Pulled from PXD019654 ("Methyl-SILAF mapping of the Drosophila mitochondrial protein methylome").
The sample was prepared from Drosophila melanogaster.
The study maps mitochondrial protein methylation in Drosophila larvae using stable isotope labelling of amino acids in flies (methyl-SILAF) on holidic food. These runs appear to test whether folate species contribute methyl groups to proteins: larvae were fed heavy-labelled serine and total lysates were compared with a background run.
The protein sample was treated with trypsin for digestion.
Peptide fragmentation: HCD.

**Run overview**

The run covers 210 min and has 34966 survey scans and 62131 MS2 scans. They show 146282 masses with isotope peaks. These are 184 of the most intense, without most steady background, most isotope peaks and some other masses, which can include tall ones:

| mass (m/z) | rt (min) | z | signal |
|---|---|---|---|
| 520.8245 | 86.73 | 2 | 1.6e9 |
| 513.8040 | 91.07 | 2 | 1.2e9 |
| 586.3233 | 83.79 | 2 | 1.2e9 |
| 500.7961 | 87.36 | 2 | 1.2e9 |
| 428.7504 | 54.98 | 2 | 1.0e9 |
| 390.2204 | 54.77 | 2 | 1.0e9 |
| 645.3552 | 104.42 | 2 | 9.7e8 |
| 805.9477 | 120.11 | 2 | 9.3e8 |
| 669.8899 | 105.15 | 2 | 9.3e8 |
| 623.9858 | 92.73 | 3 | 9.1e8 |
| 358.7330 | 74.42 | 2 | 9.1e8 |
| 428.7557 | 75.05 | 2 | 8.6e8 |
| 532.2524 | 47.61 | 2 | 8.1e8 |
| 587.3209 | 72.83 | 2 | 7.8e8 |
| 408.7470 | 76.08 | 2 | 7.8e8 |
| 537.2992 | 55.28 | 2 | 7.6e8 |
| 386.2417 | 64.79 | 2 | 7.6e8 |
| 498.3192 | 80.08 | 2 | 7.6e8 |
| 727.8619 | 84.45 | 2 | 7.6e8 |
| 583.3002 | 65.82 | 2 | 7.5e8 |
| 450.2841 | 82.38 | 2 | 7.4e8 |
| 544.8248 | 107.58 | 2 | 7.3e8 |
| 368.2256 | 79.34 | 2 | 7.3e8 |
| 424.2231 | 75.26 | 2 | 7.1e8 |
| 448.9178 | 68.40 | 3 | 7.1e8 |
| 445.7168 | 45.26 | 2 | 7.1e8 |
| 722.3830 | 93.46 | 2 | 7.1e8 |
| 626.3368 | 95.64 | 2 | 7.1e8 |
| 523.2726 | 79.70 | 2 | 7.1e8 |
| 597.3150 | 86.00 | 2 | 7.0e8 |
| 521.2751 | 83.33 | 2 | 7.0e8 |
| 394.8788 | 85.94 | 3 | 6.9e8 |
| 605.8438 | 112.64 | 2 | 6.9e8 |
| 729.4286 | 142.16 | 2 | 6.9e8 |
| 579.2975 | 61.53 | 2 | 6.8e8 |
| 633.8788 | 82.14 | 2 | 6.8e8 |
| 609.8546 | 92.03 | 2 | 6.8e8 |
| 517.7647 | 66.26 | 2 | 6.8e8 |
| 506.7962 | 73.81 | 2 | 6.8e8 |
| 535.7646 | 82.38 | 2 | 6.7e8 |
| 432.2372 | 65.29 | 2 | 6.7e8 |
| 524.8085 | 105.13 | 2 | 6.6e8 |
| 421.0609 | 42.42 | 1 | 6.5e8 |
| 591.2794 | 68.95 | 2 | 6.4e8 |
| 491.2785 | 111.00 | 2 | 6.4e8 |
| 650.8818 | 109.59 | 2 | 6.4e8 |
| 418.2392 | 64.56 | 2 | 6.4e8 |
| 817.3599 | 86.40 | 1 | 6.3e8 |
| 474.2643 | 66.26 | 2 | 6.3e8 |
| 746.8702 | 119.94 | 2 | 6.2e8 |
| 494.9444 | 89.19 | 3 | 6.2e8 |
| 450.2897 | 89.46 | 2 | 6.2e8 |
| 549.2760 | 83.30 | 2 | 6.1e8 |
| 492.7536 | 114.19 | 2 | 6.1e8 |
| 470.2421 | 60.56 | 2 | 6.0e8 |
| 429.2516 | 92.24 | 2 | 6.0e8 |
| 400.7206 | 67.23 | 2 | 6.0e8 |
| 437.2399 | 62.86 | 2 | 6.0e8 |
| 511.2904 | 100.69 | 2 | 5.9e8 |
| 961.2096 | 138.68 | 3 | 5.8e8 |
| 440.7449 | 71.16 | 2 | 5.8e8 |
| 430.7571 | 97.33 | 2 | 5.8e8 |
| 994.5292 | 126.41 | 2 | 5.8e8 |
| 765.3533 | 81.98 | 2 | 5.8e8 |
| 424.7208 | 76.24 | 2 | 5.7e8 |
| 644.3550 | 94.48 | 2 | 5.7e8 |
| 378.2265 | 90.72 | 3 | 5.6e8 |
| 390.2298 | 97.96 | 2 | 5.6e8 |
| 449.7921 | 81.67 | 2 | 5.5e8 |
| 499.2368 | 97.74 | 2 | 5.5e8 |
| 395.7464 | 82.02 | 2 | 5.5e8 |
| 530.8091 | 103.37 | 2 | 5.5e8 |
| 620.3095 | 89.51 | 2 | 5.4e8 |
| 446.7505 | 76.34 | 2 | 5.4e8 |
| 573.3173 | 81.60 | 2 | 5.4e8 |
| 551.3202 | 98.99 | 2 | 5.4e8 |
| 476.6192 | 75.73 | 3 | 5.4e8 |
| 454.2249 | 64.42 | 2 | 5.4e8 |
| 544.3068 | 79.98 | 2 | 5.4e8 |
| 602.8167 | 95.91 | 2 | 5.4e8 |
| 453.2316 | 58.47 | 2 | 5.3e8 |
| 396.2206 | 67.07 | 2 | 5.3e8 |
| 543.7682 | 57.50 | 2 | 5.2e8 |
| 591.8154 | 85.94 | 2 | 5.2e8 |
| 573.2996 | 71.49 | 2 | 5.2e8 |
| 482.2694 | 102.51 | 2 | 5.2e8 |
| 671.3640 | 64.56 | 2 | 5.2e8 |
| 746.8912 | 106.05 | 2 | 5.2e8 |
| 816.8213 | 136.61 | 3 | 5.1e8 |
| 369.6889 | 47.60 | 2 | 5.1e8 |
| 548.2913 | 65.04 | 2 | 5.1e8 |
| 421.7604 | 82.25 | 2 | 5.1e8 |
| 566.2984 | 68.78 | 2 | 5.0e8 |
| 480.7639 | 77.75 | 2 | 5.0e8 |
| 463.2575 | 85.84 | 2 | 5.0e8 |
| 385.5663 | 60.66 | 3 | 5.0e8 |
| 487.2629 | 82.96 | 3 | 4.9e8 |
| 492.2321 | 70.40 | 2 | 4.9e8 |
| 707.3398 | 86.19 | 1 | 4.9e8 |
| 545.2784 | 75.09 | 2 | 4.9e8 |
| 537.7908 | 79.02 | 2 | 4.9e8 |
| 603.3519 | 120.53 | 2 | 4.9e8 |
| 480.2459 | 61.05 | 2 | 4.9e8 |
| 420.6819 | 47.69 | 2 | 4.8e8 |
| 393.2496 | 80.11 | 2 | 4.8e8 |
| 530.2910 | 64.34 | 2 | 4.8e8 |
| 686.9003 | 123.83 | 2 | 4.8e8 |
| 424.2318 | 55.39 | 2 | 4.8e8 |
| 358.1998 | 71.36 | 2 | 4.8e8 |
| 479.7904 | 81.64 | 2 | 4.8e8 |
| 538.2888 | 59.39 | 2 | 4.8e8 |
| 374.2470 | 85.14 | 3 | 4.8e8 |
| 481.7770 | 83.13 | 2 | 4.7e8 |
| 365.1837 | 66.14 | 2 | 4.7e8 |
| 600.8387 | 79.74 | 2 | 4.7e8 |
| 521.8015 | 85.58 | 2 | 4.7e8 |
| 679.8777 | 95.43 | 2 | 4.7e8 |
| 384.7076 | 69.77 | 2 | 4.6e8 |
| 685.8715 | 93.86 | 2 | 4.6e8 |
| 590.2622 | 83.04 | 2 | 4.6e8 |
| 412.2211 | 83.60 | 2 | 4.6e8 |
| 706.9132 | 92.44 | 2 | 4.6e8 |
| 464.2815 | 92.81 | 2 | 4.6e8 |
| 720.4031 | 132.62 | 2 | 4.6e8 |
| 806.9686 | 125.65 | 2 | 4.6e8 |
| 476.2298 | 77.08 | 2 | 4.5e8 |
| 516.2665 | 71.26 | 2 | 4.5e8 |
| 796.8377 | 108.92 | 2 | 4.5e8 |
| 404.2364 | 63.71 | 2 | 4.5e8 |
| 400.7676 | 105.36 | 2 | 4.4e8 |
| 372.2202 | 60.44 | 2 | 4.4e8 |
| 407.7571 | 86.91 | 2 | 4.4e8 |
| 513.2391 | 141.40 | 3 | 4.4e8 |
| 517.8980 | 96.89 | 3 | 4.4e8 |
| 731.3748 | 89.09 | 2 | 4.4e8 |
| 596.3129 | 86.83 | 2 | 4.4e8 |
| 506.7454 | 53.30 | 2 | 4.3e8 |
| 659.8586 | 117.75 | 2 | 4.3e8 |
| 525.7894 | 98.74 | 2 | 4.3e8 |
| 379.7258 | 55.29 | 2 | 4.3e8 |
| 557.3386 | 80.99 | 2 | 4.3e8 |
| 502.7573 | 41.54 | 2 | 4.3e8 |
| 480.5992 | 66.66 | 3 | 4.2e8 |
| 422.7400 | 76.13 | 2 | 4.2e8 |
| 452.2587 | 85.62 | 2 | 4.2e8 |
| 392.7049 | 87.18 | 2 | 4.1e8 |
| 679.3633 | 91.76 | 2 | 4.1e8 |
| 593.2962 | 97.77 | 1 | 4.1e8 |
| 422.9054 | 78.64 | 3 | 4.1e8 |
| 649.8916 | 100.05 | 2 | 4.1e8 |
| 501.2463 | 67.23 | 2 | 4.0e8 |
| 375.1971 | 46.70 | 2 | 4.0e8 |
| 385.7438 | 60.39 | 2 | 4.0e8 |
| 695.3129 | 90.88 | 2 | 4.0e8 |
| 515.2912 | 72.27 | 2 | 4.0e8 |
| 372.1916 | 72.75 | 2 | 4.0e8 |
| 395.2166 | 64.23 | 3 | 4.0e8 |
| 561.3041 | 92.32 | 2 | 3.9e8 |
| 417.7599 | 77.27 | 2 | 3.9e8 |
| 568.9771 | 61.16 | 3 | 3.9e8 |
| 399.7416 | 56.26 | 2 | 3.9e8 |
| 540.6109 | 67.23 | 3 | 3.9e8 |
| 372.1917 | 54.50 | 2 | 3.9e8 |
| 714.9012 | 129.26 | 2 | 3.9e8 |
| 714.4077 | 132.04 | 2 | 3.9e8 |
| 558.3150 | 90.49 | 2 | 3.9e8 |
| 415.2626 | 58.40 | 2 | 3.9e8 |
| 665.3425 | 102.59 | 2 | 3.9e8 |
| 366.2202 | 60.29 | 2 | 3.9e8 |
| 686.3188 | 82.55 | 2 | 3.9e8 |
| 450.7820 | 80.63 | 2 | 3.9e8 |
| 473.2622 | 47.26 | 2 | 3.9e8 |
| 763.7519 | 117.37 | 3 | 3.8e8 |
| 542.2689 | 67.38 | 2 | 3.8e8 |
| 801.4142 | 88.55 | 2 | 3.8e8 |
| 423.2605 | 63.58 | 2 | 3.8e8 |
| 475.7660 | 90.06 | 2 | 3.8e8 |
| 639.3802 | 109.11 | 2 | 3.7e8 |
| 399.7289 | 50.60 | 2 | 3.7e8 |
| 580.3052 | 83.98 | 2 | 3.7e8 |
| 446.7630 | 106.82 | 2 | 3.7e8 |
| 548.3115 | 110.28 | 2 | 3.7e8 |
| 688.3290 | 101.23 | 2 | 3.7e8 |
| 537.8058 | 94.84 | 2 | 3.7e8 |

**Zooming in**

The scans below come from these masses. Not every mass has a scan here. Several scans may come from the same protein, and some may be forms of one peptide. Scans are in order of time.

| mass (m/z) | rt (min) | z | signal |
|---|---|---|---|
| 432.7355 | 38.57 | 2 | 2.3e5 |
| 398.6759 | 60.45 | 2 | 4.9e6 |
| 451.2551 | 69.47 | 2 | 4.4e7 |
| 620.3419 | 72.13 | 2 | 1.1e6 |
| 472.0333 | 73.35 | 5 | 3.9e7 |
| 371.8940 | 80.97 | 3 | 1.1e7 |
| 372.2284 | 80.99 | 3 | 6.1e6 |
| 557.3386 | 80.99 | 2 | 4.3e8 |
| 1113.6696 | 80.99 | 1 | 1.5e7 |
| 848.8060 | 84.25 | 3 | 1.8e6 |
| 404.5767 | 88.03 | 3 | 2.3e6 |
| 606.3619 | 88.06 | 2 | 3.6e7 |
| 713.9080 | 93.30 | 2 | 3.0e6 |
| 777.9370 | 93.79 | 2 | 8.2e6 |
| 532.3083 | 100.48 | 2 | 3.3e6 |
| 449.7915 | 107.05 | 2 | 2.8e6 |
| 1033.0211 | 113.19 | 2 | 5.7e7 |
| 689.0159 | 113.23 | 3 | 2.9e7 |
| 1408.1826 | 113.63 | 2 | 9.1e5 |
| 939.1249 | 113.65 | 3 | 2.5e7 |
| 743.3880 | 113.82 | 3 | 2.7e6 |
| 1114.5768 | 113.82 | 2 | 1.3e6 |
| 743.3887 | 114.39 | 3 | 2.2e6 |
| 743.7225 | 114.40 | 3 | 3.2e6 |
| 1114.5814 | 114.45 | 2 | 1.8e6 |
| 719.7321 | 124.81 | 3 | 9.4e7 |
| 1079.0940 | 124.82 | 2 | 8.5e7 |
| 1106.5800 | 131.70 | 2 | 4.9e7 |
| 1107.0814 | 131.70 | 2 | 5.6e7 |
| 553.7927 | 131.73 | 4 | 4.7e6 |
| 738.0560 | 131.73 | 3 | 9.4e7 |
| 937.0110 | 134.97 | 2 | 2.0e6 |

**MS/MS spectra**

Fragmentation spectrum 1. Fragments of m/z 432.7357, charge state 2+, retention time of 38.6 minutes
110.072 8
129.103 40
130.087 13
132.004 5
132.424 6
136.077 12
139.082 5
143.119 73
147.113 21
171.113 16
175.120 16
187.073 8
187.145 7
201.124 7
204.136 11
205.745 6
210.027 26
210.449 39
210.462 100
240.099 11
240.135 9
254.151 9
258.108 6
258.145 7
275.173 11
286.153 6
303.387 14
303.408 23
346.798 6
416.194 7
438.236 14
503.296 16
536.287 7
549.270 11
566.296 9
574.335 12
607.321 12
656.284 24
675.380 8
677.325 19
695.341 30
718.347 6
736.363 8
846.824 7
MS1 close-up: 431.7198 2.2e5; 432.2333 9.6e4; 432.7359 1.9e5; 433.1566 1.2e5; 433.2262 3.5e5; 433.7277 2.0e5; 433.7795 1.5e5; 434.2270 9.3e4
Peak assignments: 147.113 is y1 | 536.287 is y4 | 607.321 is y5 | 736.363 is y6 | 258.145 is b2 | 718.347 is b6 | 129.103 is y1-H2O | 130.087 is y1-NH3 | 240.135 is b2-H2O
Candidates, best first:
#1 KEAFQNK 0.80

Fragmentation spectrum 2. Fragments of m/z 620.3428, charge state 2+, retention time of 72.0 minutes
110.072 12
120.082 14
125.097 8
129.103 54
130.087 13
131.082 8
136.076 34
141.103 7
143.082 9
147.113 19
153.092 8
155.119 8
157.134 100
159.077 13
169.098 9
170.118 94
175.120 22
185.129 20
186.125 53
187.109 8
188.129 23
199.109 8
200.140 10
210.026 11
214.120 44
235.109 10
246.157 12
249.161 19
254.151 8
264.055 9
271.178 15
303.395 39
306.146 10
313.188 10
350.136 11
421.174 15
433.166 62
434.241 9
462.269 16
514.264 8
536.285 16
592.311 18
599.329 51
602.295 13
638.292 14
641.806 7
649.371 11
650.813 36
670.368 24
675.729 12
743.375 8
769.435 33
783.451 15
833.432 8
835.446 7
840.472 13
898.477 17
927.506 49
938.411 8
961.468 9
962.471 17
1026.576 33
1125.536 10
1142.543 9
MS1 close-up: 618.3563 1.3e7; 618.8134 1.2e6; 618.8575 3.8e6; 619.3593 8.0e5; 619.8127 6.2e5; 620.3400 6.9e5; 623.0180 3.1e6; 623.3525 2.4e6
Peak assignments: 175.120 is y1 | 246.157 is y2 | 599.329 is y6 | 769.435 is y8 | 840.472 is y9 | 927.506 is y10 | 1026.576 is y11 | 214.120 is b2 | 313.188 is b3 | 186.125 is a2
Candidates, best first:
#1 NVVSAGLGQAPAR 0.90

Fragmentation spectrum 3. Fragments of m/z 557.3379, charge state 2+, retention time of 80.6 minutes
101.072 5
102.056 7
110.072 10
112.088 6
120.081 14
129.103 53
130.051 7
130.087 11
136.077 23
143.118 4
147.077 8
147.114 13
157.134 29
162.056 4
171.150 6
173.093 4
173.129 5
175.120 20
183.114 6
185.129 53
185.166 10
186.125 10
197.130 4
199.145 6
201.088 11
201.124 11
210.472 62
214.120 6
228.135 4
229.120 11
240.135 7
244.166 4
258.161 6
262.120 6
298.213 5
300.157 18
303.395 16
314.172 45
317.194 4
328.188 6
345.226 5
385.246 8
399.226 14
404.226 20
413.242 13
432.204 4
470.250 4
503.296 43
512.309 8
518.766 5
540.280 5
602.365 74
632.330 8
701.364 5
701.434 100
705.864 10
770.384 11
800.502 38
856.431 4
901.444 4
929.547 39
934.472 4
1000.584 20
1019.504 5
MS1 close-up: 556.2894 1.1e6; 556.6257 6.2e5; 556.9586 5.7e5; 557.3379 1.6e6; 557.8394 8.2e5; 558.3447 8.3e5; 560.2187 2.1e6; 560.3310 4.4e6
Peak assignments: 175.120 is y1 | 317.194 is y3 | 404.226 is y4 | 503.296 is y5 | 602.365 is y6 | 701.434 is y7 | 800.502 is y8 | 929.547 is y9 | 1000.584 is y10 | 185.129 is b2 | 314.172 is b3 | 413.242 is b4 | 512.309 is b5 | 157.134 is a2 | 385.246 is a4 | 171.150 is internal-VV-CO | 173.093 is internal-AE-CO | 199.145 is internal-VV | 201.088 is internal-AE | 201.124 is internal-EV-CO | 229.120 is internal-EV | 298.213 is internal-VVV | 300.157 is internal-AEV | 328.188 is internal-EVV | 399.226 is internal-AEVV | 102.056 is E immonium | 112.088 is R-NH3 immonium
Candidates, best first:
#1 IAEVVVVSAAR 0.99

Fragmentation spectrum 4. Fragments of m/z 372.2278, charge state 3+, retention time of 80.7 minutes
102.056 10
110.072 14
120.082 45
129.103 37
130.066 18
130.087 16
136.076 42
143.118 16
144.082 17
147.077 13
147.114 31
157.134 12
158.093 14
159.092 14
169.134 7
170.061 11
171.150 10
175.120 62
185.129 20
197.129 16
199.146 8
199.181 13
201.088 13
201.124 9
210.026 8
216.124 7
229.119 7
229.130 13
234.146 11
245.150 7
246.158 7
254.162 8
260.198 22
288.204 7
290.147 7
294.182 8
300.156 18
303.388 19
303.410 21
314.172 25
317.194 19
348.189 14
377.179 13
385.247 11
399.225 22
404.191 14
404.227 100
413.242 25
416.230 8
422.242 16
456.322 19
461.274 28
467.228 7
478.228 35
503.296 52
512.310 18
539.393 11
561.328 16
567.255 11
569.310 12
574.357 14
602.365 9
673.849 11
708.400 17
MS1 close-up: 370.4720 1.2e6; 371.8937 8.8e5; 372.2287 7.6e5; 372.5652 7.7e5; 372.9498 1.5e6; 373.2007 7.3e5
Peak assignments: 175.120 is y1 | 246.158 is y2 | 317.194 is y3 | 404.227 is y4 | 503.296 is y5 | 602.365 is y6 | 185.129 is b2 | 314.172 is b3 | 413.242 is b4 | 512.310 is b5 | 158.093 is y1-NH3 | 229.130 is y2-NH3 | 157.134 is a2 | 385.247 is a4 | 300.156 is internal-AEV | 399.225 is internal-AEVV | 102.056 is E immonium
Candidates, best first:
#1 IAEVVVVSAAR via the M+1 peak 0.99

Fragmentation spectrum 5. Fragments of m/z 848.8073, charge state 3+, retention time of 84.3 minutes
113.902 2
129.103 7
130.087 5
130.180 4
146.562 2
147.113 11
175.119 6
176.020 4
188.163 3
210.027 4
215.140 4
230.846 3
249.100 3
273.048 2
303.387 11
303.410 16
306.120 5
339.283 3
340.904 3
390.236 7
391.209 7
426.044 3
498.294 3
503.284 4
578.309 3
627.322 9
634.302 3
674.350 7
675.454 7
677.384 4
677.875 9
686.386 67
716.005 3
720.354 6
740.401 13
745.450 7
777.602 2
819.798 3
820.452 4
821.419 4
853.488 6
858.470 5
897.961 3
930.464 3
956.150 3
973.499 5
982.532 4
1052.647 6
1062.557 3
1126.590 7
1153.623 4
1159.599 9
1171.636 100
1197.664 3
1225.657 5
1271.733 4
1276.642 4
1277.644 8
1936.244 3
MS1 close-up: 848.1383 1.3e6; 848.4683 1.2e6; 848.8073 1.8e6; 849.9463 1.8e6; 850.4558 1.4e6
Peak assignments: no assignments
Candidates, best first: unidentified

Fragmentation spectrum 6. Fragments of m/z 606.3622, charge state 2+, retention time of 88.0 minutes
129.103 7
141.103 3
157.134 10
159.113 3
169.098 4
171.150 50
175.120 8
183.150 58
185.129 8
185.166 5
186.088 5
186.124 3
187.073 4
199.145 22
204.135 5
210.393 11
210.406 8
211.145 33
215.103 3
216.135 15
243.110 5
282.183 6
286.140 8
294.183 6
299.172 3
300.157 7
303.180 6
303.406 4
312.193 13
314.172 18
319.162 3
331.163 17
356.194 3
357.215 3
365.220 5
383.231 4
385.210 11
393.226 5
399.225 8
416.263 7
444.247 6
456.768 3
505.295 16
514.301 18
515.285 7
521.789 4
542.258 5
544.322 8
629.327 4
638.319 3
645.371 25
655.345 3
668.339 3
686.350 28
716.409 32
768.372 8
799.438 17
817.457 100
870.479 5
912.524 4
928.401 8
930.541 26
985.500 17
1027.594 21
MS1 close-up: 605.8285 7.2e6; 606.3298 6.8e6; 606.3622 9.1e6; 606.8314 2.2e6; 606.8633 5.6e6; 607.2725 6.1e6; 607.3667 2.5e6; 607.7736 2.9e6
Peak assignments: 175.120 is y1 | 303.180 is y3 | 416.263 is y4 | 544.322 is y5 | 645.371 is y6 | 716.409 is y7 | 817.457 is y8 | 930.541 is y9 | 1027.594 is y10 | 514.301 is y10++ | 185.129 is b2 | 282.183 is b3 | 799.438 is y8-H2O | 912.524 is y9-H2O | 456.768 is y9-H2O++ | 505.295 is y10-H2O++ | 157.134 is a2 | 141.103 is internal-AP-CO | 169.098 is internal-AP | 183.150 is internal-PL-CO | 211.145 is internal-PL | 294.183 is internal-PLT-H2O | 299.172 is internal-QLG | 312.193 is internal-PLT | 383.231 is internal-APLT
Candidates, best first:
#1 LAPLTATQLGAR 0.99

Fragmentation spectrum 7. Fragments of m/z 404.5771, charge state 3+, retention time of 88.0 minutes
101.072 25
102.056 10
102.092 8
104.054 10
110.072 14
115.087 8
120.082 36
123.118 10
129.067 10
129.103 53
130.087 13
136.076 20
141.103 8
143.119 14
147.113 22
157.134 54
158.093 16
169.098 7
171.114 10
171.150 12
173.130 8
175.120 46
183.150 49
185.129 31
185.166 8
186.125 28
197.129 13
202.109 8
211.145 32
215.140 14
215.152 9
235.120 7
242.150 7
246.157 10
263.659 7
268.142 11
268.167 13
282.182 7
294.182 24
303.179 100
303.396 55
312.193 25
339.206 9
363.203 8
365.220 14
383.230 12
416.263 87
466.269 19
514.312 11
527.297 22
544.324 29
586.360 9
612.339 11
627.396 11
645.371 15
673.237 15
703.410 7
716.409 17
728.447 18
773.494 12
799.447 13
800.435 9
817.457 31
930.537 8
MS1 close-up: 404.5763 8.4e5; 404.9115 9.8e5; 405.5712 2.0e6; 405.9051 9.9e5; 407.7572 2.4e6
The same neutral mass as scan 6, at another charge and at about the same time. The peaks in common include that scan's y1, y3, y4, y5, y6, y7, y8 and y9.
Peak assignments: 175.120 is y1 | 246.157 is y2 | 303.179 is y3 | 416.263 is y4 | 544.324 is y5 | 645.371 is y6 | 716.409 is y7 | 817.457 is y8 | 930.537 is y9 | 185.129 is b2 | 282.182 is b3 | 158.093 is y1-NH3 | 527.297 is y5-NH3 | 799.447 is y8-H2O | 800.435 is y8-NH3 | 157.134 is a2 | 242.150 is internal-LGA | 294.182 is internal-PLT-H2O | 312.193 is internal-PLT | 383.230 is internal-APLT | 612.339 is internal-PLTATQ | 101.072 is Q immonium
Candidates, best first:
#1 LAPLTATQLGAR 0.99

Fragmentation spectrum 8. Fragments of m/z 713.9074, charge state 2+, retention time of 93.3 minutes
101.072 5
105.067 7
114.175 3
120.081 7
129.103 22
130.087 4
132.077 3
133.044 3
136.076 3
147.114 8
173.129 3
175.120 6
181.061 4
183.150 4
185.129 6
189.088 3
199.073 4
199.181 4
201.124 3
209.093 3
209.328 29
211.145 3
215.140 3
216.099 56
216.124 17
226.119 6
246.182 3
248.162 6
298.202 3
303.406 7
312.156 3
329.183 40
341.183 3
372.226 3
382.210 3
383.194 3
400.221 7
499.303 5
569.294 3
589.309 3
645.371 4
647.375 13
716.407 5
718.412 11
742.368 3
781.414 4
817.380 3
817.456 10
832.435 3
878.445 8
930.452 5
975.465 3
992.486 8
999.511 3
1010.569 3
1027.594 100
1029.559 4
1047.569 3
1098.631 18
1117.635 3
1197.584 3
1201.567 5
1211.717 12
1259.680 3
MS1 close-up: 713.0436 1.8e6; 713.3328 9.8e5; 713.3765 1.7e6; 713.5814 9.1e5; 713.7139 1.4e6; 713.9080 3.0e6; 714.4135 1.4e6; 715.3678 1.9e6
Against scan 6, the neutral mass is about 215.09 Da heavier. Shared peaks include that scan's y1, y6, y7, y8 and y10. Moved by the same mass: scan 6's b2 to 400.221 (b4 here).
Peak assignments: 175.120 is y1 | 645.371 is y6 | 716.407 is y7 | 817.456 is y8 | 1027.594 is y10 | 1098.631 is y11 | 1211.717 is y12 | 216.099 is b2 | 329.183 is b3 | 400.221 is b4 | 1010.569 is y10-NH3 | 199.073 is b2-NH3 | 312.156 is b3-NH3 | 382.210 is b4-H2O | 383.194 is b4-NH3 | 372.226 is a4 | 183.150 is internal-PL-CO | 185.129 is internal-LA | 211.145 is internal-PL | 215.140 is internal-LT | 101.072 is Q immonium
Candidates, best first:
#1 SQLAPLTATQLGAR 0.99

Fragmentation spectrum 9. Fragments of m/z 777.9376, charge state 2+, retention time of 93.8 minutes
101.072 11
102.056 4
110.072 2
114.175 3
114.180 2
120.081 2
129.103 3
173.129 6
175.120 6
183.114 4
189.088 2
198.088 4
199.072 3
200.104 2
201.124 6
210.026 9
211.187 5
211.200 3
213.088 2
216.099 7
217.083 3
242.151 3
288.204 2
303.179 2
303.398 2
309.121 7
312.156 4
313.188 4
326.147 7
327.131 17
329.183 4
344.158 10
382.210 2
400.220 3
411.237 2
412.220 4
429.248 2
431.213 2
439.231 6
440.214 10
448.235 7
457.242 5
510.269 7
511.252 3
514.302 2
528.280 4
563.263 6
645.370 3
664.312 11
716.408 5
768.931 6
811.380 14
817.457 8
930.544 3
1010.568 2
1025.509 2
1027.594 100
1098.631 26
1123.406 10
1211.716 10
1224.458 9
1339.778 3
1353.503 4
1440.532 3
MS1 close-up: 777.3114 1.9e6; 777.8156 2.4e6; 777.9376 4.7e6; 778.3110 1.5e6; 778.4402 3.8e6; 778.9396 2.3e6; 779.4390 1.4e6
Against scan 8, this peptide measures about 128.06 Da heavier. The peaks in common include that scan's y1, y6, y7, y8, y10, y11 and y12. Moved by the same mass: that scan's b2 to 344.158 (b3 here), b3 to 457.242 (b4 here), b4 to 528.280 (b5 here).
Peak assignments: 175.120 is y1 | 303.179 is y3 | 645.370 is y6 | 716.408 is y7 | 817.457 is y8 | 930.544 is y9 | 1027.594 is y10 | 514.302 is y10++ | 1098.631 is y11 | 1211.716 is y12 | 1339.778 is y13 | 216.099 is b2 | 344.158 is b3 | 457.242 is b4 | 528.280 is b5 | 1010.568 is y10-NH3 | 198.088 is b2-H2O | 199.072 is b2-NH3 | 326.147 is b3-H2O | 327.131 is b3-NH3 | 439.231 is b4-H2O | 440.214 is b4-NH3 | 510.269 is b5-H2O | 511.252 is b5-NH3 | 101.072 is a1 | 429.248 is a4 | 768.931 is prec-H2O++ | 242.151 is internal-QL | 313.188 is internal-QLA | 329.183 is internal-SQL | 400.220 is internal-SQLA
Candidates, best first:
#1 QSQLAPLTATQLGAR 0.99

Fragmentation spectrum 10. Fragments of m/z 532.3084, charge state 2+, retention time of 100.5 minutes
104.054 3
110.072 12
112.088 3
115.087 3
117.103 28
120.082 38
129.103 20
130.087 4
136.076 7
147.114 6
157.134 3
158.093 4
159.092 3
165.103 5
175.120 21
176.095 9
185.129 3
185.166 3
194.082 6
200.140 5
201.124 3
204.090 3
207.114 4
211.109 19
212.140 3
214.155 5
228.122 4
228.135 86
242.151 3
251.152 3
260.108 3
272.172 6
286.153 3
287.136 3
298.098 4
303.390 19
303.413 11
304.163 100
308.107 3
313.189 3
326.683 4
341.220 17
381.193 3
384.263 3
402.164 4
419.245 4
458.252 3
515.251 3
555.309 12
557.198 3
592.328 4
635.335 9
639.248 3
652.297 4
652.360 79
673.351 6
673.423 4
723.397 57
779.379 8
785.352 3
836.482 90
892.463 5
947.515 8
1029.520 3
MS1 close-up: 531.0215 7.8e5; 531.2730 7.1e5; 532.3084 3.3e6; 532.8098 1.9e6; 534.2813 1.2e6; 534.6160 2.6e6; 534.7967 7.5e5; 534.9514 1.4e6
Peak assignments: 175.120 is y1 | 272.172 is y2 | 458.252 is y3 | 555.309 is y4 | 652.360 is y5 | 326.683 is y5++ | 723.397 is y6 | 836.482 is y7 | 228.135 is b2 | 341.220 is b3 | 158.093 is y1-NH3 | 635.335 is y5-NH3 | 947.515 is y8-NH3 | 211.109 is b2-NH3 | 200.140 is a2 | 157.134 is internal-IA-CO | 185.129 is internal-IA | 214.155 is internal-QI-CO | 242.151 is internal-QI | 313.189 is internal-QIA | 381.193 is internal-PPW | 112.088 is R-NH3 immonium | 159.092 is W immonium
Candidates, best first:
#1 VQIAPPWPR 0.99

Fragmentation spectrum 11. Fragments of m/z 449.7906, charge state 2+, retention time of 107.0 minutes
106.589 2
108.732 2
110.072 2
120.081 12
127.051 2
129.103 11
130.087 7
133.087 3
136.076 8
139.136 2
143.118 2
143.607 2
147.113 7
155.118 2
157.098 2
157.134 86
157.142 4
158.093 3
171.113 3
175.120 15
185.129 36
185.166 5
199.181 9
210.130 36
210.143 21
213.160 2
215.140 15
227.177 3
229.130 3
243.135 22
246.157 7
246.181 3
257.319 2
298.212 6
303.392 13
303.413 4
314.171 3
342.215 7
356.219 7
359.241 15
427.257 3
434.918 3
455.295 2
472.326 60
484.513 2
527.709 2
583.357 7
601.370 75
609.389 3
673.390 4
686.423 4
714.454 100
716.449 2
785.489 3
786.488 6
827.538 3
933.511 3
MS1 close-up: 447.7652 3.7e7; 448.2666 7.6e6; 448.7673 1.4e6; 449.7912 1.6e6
Peak assignments: 175.120 is y1 | 246.157 is y2 | 359.241 is y3 | 472.326 is y4 | 601.370 is y5 | 714.454 is y6 | 827.538 is y7 | 185.129 is b2 | 298.212 is b3 | 427.257 is b4 | 158.093 is y1-NH3 | 229.130 is y2-NH3 | 342.215 is y3-NH3 | 455.295 is y4-NH3 | 583.357 is y5-H2O | 157.134 is a2 | 199.181 is internal-II-CO | 215.140 is internal-IE-CO | 227.177 is internal-II | 243.135 is internal-IE | 356.219 is internal-IIE
Candidates, best first:
#1 AIIEILAR 0.99

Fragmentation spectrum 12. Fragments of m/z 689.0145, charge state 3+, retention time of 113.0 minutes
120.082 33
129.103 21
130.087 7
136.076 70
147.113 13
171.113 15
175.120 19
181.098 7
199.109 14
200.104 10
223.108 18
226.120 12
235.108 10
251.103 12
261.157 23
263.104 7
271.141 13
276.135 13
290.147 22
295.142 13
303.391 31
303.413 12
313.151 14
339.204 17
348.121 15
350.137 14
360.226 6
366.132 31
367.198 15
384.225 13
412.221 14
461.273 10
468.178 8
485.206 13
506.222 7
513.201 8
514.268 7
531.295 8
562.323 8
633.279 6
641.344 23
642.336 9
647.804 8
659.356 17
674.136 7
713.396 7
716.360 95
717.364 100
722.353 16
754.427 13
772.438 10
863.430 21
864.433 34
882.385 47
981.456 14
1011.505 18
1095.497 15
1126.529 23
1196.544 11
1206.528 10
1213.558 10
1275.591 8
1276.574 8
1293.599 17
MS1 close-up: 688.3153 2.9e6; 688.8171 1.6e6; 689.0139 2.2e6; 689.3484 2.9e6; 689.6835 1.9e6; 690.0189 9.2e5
Peak assignments: 147.113 is y1 | 261.157 is y2 | 360.226 is y3 | 461.273 is y4 | 562.323 is y5 | 722.353 is y6 | 882.385 is y7 | 981.456 is y8 | 1095.497 is y9 | 1196.544 is y10 | 1293.599 is y11 | 200.104 is b2 | 271.141 is b3 | 384.225 is b4 | 531.295 is b5 | 659.356 is b7 | 772.438 is b8 | 129.103 is y1-H2O | 130.087 is y1-NH3 | 1275.591 is y11-H2O | 1276.574 is y11-NH3 | 367.198 is b4-NH3 | 514.268 is b5-NH3 | 641.344 is b7-H2O | 754.427 is b8-H2O | 276.135 is internal-FAG | 295.142 is internal-PTN-H2O | 313.151 is internal-PTN | 339.204 is internal-AGLP | 412.221 is internal-PTNV | 120.082 is F immonium
Candidates, best first:
#1 QAAIFAGLPTNVC(+57.02)C(+57.02)TTVNK 0.99
Probably co-isolated: YSDFFPITDDR (2+), giving 175.120 is y1 | 251.103 is b2 | 290.147 is y2 | 366.132 is b3 | 506.222 is y4 | 513.201 is b4 | 716.360 is y6 | 863.430 is y7

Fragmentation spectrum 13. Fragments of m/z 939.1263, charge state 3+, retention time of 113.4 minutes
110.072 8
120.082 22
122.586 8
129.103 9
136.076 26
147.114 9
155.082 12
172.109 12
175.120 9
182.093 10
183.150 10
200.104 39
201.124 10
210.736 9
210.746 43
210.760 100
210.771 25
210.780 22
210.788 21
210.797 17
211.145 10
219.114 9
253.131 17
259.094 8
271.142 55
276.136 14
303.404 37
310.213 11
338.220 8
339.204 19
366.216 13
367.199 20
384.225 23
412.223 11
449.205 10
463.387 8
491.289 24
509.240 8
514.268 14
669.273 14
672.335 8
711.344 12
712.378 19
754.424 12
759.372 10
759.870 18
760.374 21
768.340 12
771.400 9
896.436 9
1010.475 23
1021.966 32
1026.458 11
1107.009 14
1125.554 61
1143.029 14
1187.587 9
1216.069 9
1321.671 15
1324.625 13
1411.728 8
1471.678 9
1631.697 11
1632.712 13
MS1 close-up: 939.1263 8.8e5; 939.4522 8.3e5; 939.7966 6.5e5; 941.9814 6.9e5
Peak assignments: 147.114 is y1 | 509.240 is y5 | 669.273 is y6 | 768.340 is y7 | 896.436 is y8 | 1010.475 is y9 | 1471.678 is y13 | 1631.697 is y14 | 1021.966 is y18++ | 1107.009 is y20++ | 1216.069 is y22++ | 200.104 is b2 | 271.142 is b3 | 384.225 is b4 | 129.103 is y1-H2O | 182.093 is b2-H2O | 253.131 is b3-H2O | 366.216 is b4-H2O | 367.199 is b4-NH3 | 514.268 is b5-NH3 | 754.424 is b8-H2O | 172.109 is a2 | 276.136 is internal-FAG | 339.204 is internal-AGLP | 412.223 is internal-PTNV | 120.082 is F immonium | 1632.712 is y14 isotope
Candidates, best first:
#1 QAAIFAGLPTNVC(+57.02)C(+57.02)TTVNKVC(+57.02)SSGMK via the M+1 peak 0.99

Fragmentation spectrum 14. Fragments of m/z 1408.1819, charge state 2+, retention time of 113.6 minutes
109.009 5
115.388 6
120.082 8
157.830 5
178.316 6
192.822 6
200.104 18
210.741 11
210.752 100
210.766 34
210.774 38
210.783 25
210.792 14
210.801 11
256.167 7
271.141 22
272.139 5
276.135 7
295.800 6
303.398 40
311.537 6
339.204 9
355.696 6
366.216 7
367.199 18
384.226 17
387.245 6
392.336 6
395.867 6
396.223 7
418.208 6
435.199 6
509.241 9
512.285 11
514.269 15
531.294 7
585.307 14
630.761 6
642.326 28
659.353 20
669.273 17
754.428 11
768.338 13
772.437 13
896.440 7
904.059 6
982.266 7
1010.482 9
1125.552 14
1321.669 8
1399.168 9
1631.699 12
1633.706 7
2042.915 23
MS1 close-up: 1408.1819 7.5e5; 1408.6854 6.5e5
Peak assignments: 509.241 is y5 | 669.273 is y6 | 768.338 is y7 | 896.440 is y8 | 1010.482 is y9 | 1631.699 is y14 | 2042.915 is y18 | 200.104 is b2 | 271.141 is b3 | 384.226 is b4 | 531.294 is b5 | 659.353 is b7 | 772.437 is b8 | 366.216 is b4-H2O | 367.199 is b4-NH3 | 514.269 is b5-NH3 | 585.307 is b6-NH3 | 642.326 is b7-NH3 | 754.428 is b8-H2O | 1399.168 is prec-NH3++ | 256.167 is internal-AAI | 276.135 is internal-FAG | 339.204 is internal-AGLP | 120.082 is F immonium
Candidates, best first:
#1 QAAIFAGLPTNVC(+57.02)C(+57.02)TTVNKVC(+57.02)SSGMK via the M+1 peak 0.90

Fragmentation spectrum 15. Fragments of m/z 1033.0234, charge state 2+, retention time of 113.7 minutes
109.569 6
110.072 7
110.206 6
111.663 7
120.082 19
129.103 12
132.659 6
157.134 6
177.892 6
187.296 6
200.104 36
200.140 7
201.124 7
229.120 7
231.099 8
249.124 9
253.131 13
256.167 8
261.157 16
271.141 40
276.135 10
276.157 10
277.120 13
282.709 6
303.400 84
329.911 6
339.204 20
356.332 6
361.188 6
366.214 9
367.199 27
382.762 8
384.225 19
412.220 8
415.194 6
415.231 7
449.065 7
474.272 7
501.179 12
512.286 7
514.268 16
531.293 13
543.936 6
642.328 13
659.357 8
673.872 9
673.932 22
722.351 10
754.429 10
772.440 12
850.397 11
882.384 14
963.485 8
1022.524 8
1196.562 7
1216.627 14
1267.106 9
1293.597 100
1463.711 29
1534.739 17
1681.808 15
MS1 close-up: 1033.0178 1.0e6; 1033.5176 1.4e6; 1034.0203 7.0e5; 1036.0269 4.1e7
Same neutral mass as scan 12, at another charge. Recurring here: that scan's b4, b5, b7, b8, y2, y6, y7 and y11.
Peak assignments: 261.157 is y2 | 722.351 is y6 | 882.384 is y7 | 1293.597 is y11 | 1463.711 is y13 | 1534.739 is y14 | 1681.808 is y15 | 200.104 is b2 | 271.141 is b3 | 384.225 is b4 | 531.293 is b5 | 659.357 is b7 | 772.440 is b8 | 129.103 is y1-H2O | 253.131 is b3-H2O | 366.214 is b4-H2O | 367.199 is b4-NH3 | 514.268 is b5-NH3 | 642.328 is b7-NH3 | 754.429 is b8-H2O | 201.124 is internal-TV | 256.167 is internal-AAI | 276.135 is internal-FAG | 339.204 is internal-AGLP | 412.220 is internal-PTNV | 120.082 is F immonium
Candidates, best first:
#1 QAAIFAGLPTNVC(+57.02)C(+57.02)TTVNK 0.99

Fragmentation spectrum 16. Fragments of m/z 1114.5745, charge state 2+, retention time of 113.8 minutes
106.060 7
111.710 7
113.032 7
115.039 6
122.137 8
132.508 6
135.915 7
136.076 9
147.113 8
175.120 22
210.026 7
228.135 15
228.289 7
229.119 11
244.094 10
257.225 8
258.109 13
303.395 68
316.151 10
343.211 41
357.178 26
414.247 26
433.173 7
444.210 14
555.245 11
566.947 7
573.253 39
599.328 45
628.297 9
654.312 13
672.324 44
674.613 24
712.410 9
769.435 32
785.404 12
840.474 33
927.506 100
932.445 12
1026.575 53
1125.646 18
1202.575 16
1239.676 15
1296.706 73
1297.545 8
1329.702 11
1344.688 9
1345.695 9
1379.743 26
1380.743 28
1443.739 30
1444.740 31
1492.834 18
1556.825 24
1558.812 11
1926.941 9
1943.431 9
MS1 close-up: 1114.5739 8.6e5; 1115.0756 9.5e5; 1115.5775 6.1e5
Relative to scan 2, this peptide measures about 988.46 Da heavier. Recurring here: that scan's y1, y6, y8, y9, y10 and y11. Moved by the same mass: that scan's b2 to 1202.575 (b11 here).
Peak assignments: 175.120 is y1 | 343.211 is y3 | 414.247 is y4 | 599.328 is y6 | 712.410 is y7 | 769.435 is y8 | 840.474 is y9 | 927.506 is y10 | 1026.575 is y11 | 1125.646 is y12 | 1239.676 is y13 | 1296.706 is y14 | 1443.739 is y15 | 1556.825 is y16 | 316.151 is b3 | 444.210 is b4 | 573.253 is b5 | 672.324 is b6 | 785.404 is b7 | 932.445 is b8 | 1202.575 is b11 | 1379.743 is y15-CH4SO | 1492.834 is y16-CH4SO | 555.245 is b5-H2O | 654.312 is b6-H2O | 228.135 is internal-VQ | 229.119 is internal-EV | 258.109 is internal-QE | 357.178 is internal-VQE | 1380.743 is y15-CH4SO isotope | 1444.740 is y15 isotope
Candidates, best first:
#1 TDVQEVIM(+15.99)GNVVSAGLGQAPAR 0.99

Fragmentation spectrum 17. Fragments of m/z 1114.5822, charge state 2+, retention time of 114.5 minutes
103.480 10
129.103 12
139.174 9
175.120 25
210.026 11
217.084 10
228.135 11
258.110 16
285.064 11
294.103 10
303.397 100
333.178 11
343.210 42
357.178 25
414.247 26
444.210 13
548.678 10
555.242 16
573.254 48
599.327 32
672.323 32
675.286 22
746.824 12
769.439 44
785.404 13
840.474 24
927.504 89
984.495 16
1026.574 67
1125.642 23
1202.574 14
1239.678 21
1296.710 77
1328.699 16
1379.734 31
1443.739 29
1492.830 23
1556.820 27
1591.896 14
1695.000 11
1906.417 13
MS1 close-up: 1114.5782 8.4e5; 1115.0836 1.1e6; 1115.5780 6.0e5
Same precursor as scan 16. The peaks in common include that scan's y9, y10, y11, y12, y13, y14, y15 and y16.
Peak assignments: 175.120 is y1 | 343.210 is y3 | 414.247 is y4 | 599.327 is y6 | 769.439 is y8 | 840.474 is y9 | 927.504 is y10 | 1026.574 is y11 | 1125.642 is y12 | 1239.678 is y13 | 1296.710 is y14 | 1443.739 is y15 | 1556.820 is y16 | 217.084 is b2 | 444.210 is b4 | 573.254 is b5 | 672.323 is b6 | 785.404 is b7 | 1202.574 is b11 | 1492.830 is y16-CH4SO | 1591.896 is y17-CH4SO | 555.242 is b5-H2O | 228.135 is internal-VQ | 258.110 is internal-QE | 357.178 is internal-VQE
Candidates, best first:
#1 TDVQEVIM(+15.99)GNVVSAGLGQAPAR 0.90

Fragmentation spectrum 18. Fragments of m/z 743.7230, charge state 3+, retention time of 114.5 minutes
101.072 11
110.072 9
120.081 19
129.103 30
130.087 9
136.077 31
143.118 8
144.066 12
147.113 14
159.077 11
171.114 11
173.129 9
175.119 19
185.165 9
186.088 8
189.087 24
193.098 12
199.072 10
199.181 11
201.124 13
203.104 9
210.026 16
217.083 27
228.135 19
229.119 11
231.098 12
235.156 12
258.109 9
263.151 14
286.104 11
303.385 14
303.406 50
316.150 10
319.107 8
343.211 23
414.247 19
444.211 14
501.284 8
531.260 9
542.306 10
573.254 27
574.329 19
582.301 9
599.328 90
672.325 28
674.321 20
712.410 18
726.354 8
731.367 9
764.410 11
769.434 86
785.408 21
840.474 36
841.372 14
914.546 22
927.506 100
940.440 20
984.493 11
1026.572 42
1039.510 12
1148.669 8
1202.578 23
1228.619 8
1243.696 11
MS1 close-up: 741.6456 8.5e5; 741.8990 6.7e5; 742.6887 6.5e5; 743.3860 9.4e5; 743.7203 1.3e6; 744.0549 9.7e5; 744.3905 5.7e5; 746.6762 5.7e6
Peak assignments: 175.119 is y1 | 343.211 is y3 | 414.247 is y4 | 542.306 is y5 | 599.328 is y6 | 712.410 is y7 | 769.434 is y8 | 840.474 is y9 | 927.506 is y10 | 1026.572 is y11 | 217.083 is b2 | 316.150 is b3 | 444.211 is b4 | 573.254 is b5 | 672.325 is b6 | 785.408 is b7 | 1202.578 is b11 | 582.301 is y6-NH3 | 199.072 is b2-H2O | 1039.510 is b10-CH4SO | 189.087 is a2 | 143.118 is internal-GL-CO | 159.077 is internal-SA | 171.114 is internal-GL | 186.088 is internal-GQ | 201.124 is internal-EV-CO | 228.135 is internal-VQ | 229.119 is internal-EV | 258.109 is internal-QE | 319.107 is internal-M(+15.99)GN | 101.072 is Q immonium
Candidates, best first:
#1 TDVQEVIM(+15.99)GNVVSAGLGQAPAR via the M+1 peak 0.99

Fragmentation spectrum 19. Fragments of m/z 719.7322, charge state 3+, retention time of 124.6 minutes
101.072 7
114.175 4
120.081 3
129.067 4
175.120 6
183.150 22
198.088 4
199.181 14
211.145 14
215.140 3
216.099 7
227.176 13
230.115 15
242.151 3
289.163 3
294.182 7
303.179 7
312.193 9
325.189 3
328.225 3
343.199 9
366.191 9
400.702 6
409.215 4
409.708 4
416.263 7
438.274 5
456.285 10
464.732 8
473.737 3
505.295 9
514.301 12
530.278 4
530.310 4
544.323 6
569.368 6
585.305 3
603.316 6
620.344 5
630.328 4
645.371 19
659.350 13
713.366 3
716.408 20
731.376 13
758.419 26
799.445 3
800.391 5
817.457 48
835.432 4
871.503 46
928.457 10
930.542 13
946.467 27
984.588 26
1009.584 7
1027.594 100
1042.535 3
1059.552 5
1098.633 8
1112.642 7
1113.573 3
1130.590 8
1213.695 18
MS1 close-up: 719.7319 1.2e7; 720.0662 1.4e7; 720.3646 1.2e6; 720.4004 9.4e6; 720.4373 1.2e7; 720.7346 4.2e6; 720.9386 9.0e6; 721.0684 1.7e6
Relative to scan 9, this peptide measures about 602.31 Da heavier. The peaks in common include that scan's y3, y6, y7, y8, y9, y10, y10++ and y11. Moved by the same mass: scan 9's b3 to 946.467 (b9 here), b4 to 1059.552 (b10 here), b5 to 1130.590 (b11 here).
Peak assignments: 175.120 is y1 | 303.179 is y3 | 416.263 is y4 | 544.323 is y5 | 645.371 is y6 | 716.408 is y7 | 817.457 is y8 | 930.542 is y9 | 1027.594 is y10 | 514.301 is y10++ | 1098.633 is y11 | 312.193 is b3 | 603.316 is b6 | 731.376 is b7 | 946.467 is b9 | 1059.552 is b10 | 1130.590 is b11 | 799.445 is y8-H2O | 1009.584 is y10-H2O | 505.295 is y10-H2O++ | 294.182 is b3-H2O | 585.305 is b6-H2O | 713.366 is b7-H2O | 800.391 is b8-H2O | 928.457 is b9-H2O | 1113.573 is b11-NH3 | 129.067 is internal-GA | 183.150 is internal-PI-CO | 198.088 is internal-QS-H2O | 211.145 is internal-PI | 215.140 is internal-LT | 216.099 is internal-QS | 230.115 is internal-TQ | 242.151 is internal-QL | 325.189 is internal-TQL-H2O | 343.199 is internal-TQL | 630.328 is internal-PIGSFQ | 101.072 is Q immonium | 120.081 is F immonium
Candidates, best first:
#1 TPIGSFQSQLAPLTATQLGAR 0.98
Probably co-isolated: ILTQIIVEQLNR (2+), giving 227.176 is b2 | 289.163 is y2 | 328.225 is b3 | 456.285 is b4 | 530.310 is y4 | 569.368 is b5 | 659.350 is y5 | 758.419 is y6 | 871.503 is y7 | 984.588 is y8 | 1112.642 is y9 | 1213.695 is y10

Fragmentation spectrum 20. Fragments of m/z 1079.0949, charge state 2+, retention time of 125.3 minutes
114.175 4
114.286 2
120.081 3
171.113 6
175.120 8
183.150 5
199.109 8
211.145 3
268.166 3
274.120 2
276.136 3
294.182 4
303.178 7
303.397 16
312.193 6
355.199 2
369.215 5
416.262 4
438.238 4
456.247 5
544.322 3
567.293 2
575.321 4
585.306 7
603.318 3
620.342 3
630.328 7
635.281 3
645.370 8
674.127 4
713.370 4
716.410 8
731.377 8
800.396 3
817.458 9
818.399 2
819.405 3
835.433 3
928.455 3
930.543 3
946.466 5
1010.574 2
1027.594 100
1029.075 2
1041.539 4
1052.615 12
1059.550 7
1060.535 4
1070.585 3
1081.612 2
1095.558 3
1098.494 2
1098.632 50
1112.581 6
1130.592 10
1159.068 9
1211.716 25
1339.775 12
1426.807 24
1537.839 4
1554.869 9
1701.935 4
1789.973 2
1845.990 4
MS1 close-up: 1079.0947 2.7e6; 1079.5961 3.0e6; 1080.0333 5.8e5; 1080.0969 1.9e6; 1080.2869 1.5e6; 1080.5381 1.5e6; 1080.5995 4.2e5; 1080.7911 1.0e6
Same neutral mass as scan 19, at another charge. Shared peaks include that scan's y4, y5, y6, y7, y8, y9, y10 and y11.
Peak assignments: 175.120 is y1 | 303.178 is y3 | 416.262 is y4 | 544.322 is y5 | 645.370 is y6 | 716.410 is y7 | 817.458 is y8 | 930.543 is y9 | 1027.594 is y10 | 1098.632 is y11 | 1211.716 is y12 | 1339.775 is y13 | 1426.807 is y14 | 1554.869 is y15 | 1701.935 is y16 | 1845.990 is y18 | 199.109 is b2 | 312.193 is b3 | 369.215 is b4 | 456.247 is b5 | 603.318 is b6 | 731.377 is b7 | 946.466 is b9 | 1059.550 is b10 | 1130.592 is b11 | 1010.574 is y10-NH3 | 1081.612 is y11-NH3 | 1537.839 is y15-NH3 | 294.182 is b3-H2O | 438.238 is b5-H2O | 585.306 is b6-H2O | 713.370 is b7-H2O | 800.396 is b8-H2O | 928.455 is b9-H2O | 1041.539 is b10-H2O | 1112.581 is b11-H2O | 171.113 is a2 | 575.321 is a6 | 1070.585 is prec-NH3++ | 183.150 is internal-PI-CO | 211.145 is internal-PI | 268.166 is internal-PIG | 276.136 is internal-FQ | 355.199 is internal-PIGS | 630.328 is internal-PIGSFQ | 120.081 is F immonium
Candidates, best first:
#1 TPIGSFQSQLAPLTATQLGAR 0.99

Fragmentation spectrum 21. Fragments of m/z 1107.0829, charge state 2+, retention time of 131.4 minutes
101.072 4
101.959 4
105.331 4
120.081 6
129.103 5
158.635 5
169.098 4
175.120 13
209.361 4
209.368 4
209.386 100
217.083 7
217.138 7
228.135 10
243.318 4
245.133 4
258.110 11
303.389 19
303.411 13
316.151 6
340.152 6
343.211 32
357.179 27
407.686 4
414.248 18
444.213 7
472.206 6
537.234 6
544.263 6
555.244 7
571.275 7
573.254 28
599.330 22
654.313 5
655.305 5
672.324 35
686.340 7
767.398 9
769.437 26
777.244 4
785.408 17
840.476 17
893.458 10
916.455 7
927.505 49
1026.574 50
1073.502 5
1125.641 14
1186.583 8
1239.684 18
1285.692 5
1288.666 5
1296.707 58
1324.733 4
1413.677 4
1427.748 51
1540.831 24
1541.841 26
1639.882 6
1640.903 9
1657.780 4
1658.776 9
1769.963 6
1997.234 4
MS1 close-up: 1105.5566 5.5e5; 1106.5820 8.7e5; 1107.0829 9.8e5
Peak assignments: 175.120 is y1 | 343.211 is y3 | 414.248 is y4 | 599.330 is y6 | 769.437 is y8 | 840.476 is y9 | 927.505 is y10 | 1026.574 is y11 | 1125.641 is y12 | 1239.684 is y13 | 1296.707 is y14 | 1427.748 is y15 | 1540.831 is y16 | 217.083 is b2 | 316.151 is b3 | 444.213 is b4 | 573.254 is b5 | 672.324 is b6 | 785.408 is b7 | 916.455 is b8 | 1186.583 is b11 | 555.244 is b5-H2O | 654.313 is b6-H2O | 767.398 is b7-H2O | 169.098 is internal-AP | 217.138 is internal-IM-CO | 228.135 is internal-VQ | 245.133 is internal-IM | 258.110 is internal-QE | 357.179 is internal-VQE | 472.206 is internal-DVQE | 101.072 is Q immonium | 1541.841 is y16 isotope
Candidates, best first:
#1 TDVQEVIMGNVVSAGLGQAPAR via the M+1 peak 0.99

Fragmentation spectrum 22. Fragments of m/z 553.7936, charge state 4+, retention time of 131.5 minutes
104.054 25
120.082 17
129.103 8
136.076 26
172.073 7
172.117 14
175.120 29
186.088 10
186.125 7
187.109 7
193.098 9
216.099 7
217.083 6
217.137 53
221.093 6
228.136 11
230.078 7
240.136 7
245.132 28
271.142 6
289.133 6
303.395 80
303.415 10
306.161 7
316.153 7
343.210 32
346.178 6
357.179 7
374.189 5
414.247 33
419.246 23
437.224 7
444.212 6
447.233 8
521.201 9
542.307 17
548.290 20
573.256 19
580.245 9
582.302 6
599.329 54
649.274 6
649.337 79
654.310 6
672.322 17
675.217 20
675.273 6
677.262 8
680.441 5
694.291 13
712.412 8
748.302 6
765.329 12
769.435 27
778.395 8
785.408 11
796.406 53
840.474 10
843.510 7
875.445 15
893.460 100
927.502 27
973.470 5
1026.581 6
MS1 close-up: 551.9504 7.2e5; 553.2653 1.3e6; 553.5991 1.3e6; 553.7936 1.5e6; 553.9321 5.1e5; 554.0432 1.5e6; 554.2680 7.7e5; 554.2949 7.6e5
Compared with scan 16, the neutral mass is about 15.99 Da lighter. Recurring here: scan 16's y3, y4, y6, y7, y8, y9, y10 and y11.
Peak assignments: 175.120 is y1 | 343.210 is y3 | 414.247 is y4 | 542.307 is y5 | 599.329 is y6 | 712.412 is y7 | 769.435 is y8 | 840.474 is y9 | 927.502 is y10 | 1026.581 is y11 | 217.083 is b2 | 316.153 is b3 | 444.212 is b4 | 573.256 is b5 | 672.322 is b6 | 785.408 is b7 | 973.470 is b9 | 582.302 is y6-NH3 | 654.310 is b6-H2O | 216.099 is internal-SAG | 228.136 is internal-GLG | 240.136 is internal-APA | 271.142 is internal-GNV | 357.179 is internal-VQE | 104.054 is M immonium
Candidates, best first:
#1 TDVQEVIMGNVVSAGLGQAPAR 0.99

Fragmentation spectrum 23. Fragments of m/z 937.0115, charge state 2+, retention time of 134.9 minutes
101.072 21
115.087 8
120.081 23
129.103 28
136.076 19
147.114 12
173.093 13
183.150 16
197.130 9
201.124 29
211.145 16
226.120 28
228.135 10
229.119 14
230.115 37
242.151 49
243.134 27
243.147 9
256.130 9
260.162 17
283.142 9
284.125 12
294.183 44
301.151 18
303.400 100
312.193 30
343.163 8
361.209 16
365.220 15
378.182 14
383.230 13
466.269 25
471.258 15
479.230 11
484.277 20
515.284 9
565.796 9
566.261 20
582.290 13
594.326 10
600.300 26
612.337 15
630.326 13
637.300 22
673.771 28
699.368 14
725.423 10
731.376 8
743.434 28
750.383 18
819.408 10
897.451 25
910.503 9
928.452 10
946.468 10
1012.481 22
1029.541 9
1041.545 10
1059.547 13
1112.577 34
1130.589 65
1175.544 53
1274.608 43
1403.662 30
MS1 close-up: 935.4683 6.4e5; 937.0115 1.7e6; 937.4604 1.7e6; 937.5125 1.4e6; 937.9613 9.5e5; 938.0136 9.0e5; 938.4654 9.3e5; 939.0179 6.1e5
Relative to scan 19, this peptide measures about 284.17 Da lighter. Recurring here: scan 19's b3, b7, b9, b10 and b11. Moved by the same mass: scan 19's y5 to 260.162 (y2 here), y6 to 361.209 (y3 here), y10 to 743.434 (y7 here).
Peak assignments: 260.162 is y2 | 361.209 is y3 | 743.434 is y7 | 312.193 is b3 | 731.376 is b7 | 946.468 is b9 | 1059.547 is b10 | 1130.589 is b11 | 242.151 is y2-H2O | 243.134 is y2-NH3 | 515.284 is y5-H2O | 725.423 is y7-H2O | 294.183 is b3-H2O | 928.452 is b9-H2O | 1041.545 is b10-H2O | 1112.577 is b11-H2O | 283.142 is internal-ATQ-H2O | 301.151 is internal-ATQ | 383.230 is internal-APLT | 484.277 is internal-PLTAT | 612.337 is internal-PLTATQ | 630.326 is internal-PIGSFQ | 101.072 is Q immonium | 120.081 is F immonium
Candidates, best first:
#1 TPIGSFQSQLAPLTATQL 0.90

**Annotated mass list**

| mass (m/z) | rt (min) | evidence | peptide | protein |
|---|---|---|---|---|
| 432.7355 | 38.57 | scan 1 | KEAFQNK (uncertain) | AnxB9, if the peptide is right |
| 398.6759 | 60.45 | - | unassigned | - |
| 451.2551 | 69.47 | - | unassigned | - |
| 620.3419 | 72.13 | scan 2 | NVVSAGLGQAPAR | Acat1 |
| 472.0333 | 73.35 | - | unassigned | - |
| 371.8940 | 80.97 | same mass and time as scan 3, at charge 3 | IAEVVVVSAAR | Acat1 |
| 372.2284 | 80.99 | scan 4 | IAEVVVVSAAR via the M+1 peak | Acat1 |
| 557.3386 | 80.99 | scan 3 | IAEVVVVSAAR | Acat1 |
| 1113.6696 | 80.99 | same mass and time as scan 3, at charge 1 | IAEVVVVSAAR | Acat1 |
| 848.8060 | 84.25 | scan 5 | unassigned | - |
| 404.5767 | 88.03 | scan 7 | LAPLTATQLGAR | Acat1 |
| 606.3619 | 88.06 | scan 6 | LAPLTATQLGAR | Acat1 |
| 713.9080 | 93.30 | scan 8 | SQLAPLTATQLGAR | Acat1 |
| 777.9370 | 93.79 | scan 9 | QSQLAPLTATQLGAR | Acat1 |
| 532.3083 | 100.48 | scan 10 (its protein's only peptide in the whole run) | VQIAPPWPR | Uncharacterized protein (A8DYU5) (rests on one peptide) |
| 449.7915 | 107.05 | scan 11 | AIIEILAR | AnxB9 |
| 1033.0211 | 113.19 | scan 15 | QAAIFAGLPTNVC(+57.02)C(+57.02)TTVNK | Acat1 |
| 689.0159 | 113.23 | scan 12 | QAAIFAGLPTNVC(+57.02)C(+57.02)TTVNK | Acat1 |
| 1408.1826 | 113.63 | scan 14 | QAAIFAGLPTNVC(+57.02)C(+57.02)TTVNKVC(+57.02)SSGMK via the M+1 peak | Acat1 |
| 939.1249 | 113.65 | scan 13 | QAAIFAGLPTNVC(+57.02)C(+57.02)TTVNKVC(+57.02)SSGMK via the M+1 peak | Acat1 |
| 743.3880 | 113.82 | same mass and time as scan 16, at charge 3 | TDVQEVIM(+15.99)GNVVSAGLGQAPAR | Acat1 |
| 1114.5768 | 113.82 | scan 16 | TDVQEVIM(+15.99)GNVVSAGLGQAPAR | Acat1 |
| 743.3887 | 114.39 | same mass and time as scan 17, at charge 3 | TDVQEVIM(+15.99)GNVVSAGLGQAPAR | Acat1 |
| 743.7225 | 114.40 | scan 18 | TDVQEVIM(+15.99)GNVVSAGLGQAPAR via the M+1 peak | Acat1 |
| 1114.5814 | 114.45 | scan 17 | TDVQEVIM(+15.99)GNVVSAGLGQAPAR | Acat1 |
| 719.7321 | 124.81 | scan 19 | TPIGSFQSQLAPLTATQLGAR | Acat1 |
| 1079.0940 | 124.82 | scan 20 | TPIGSFQSQLAPLTATQLGAR | Acat1 |
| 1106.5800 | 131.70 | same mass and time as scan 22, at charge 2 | TDVQEVIMGNVVSAGLGQAPAR | Acat1 |
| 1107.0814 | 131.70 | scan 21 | TDVQEVIMGNVVSAGLGQAPAR via the M+1 peak | Acat1 |
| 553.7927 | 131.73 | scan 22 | TDVQEVIMGNVVSAGLGQAPAR | Acat1 |
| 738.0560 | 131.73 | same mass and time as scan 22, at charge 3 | TDVQEVIMGNVVSAGLGQAPAR | Acat1 |
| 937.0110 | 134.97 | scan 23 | TPIGSFQSQLAPLTATQL | Acat1 |

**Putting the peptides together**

- Scans 2, 3, 4, 6, 7, 8, 9, 12, 13, 14, 15, 16, 17, 18, 19, 20, 21, 22 and 23: 10 peptides of Acetyl-CoA acetyltransferase 1, isoform A (Acat1, Q9W3N9). These scans cover residues 22-53 and 67-114 of its 410 residues.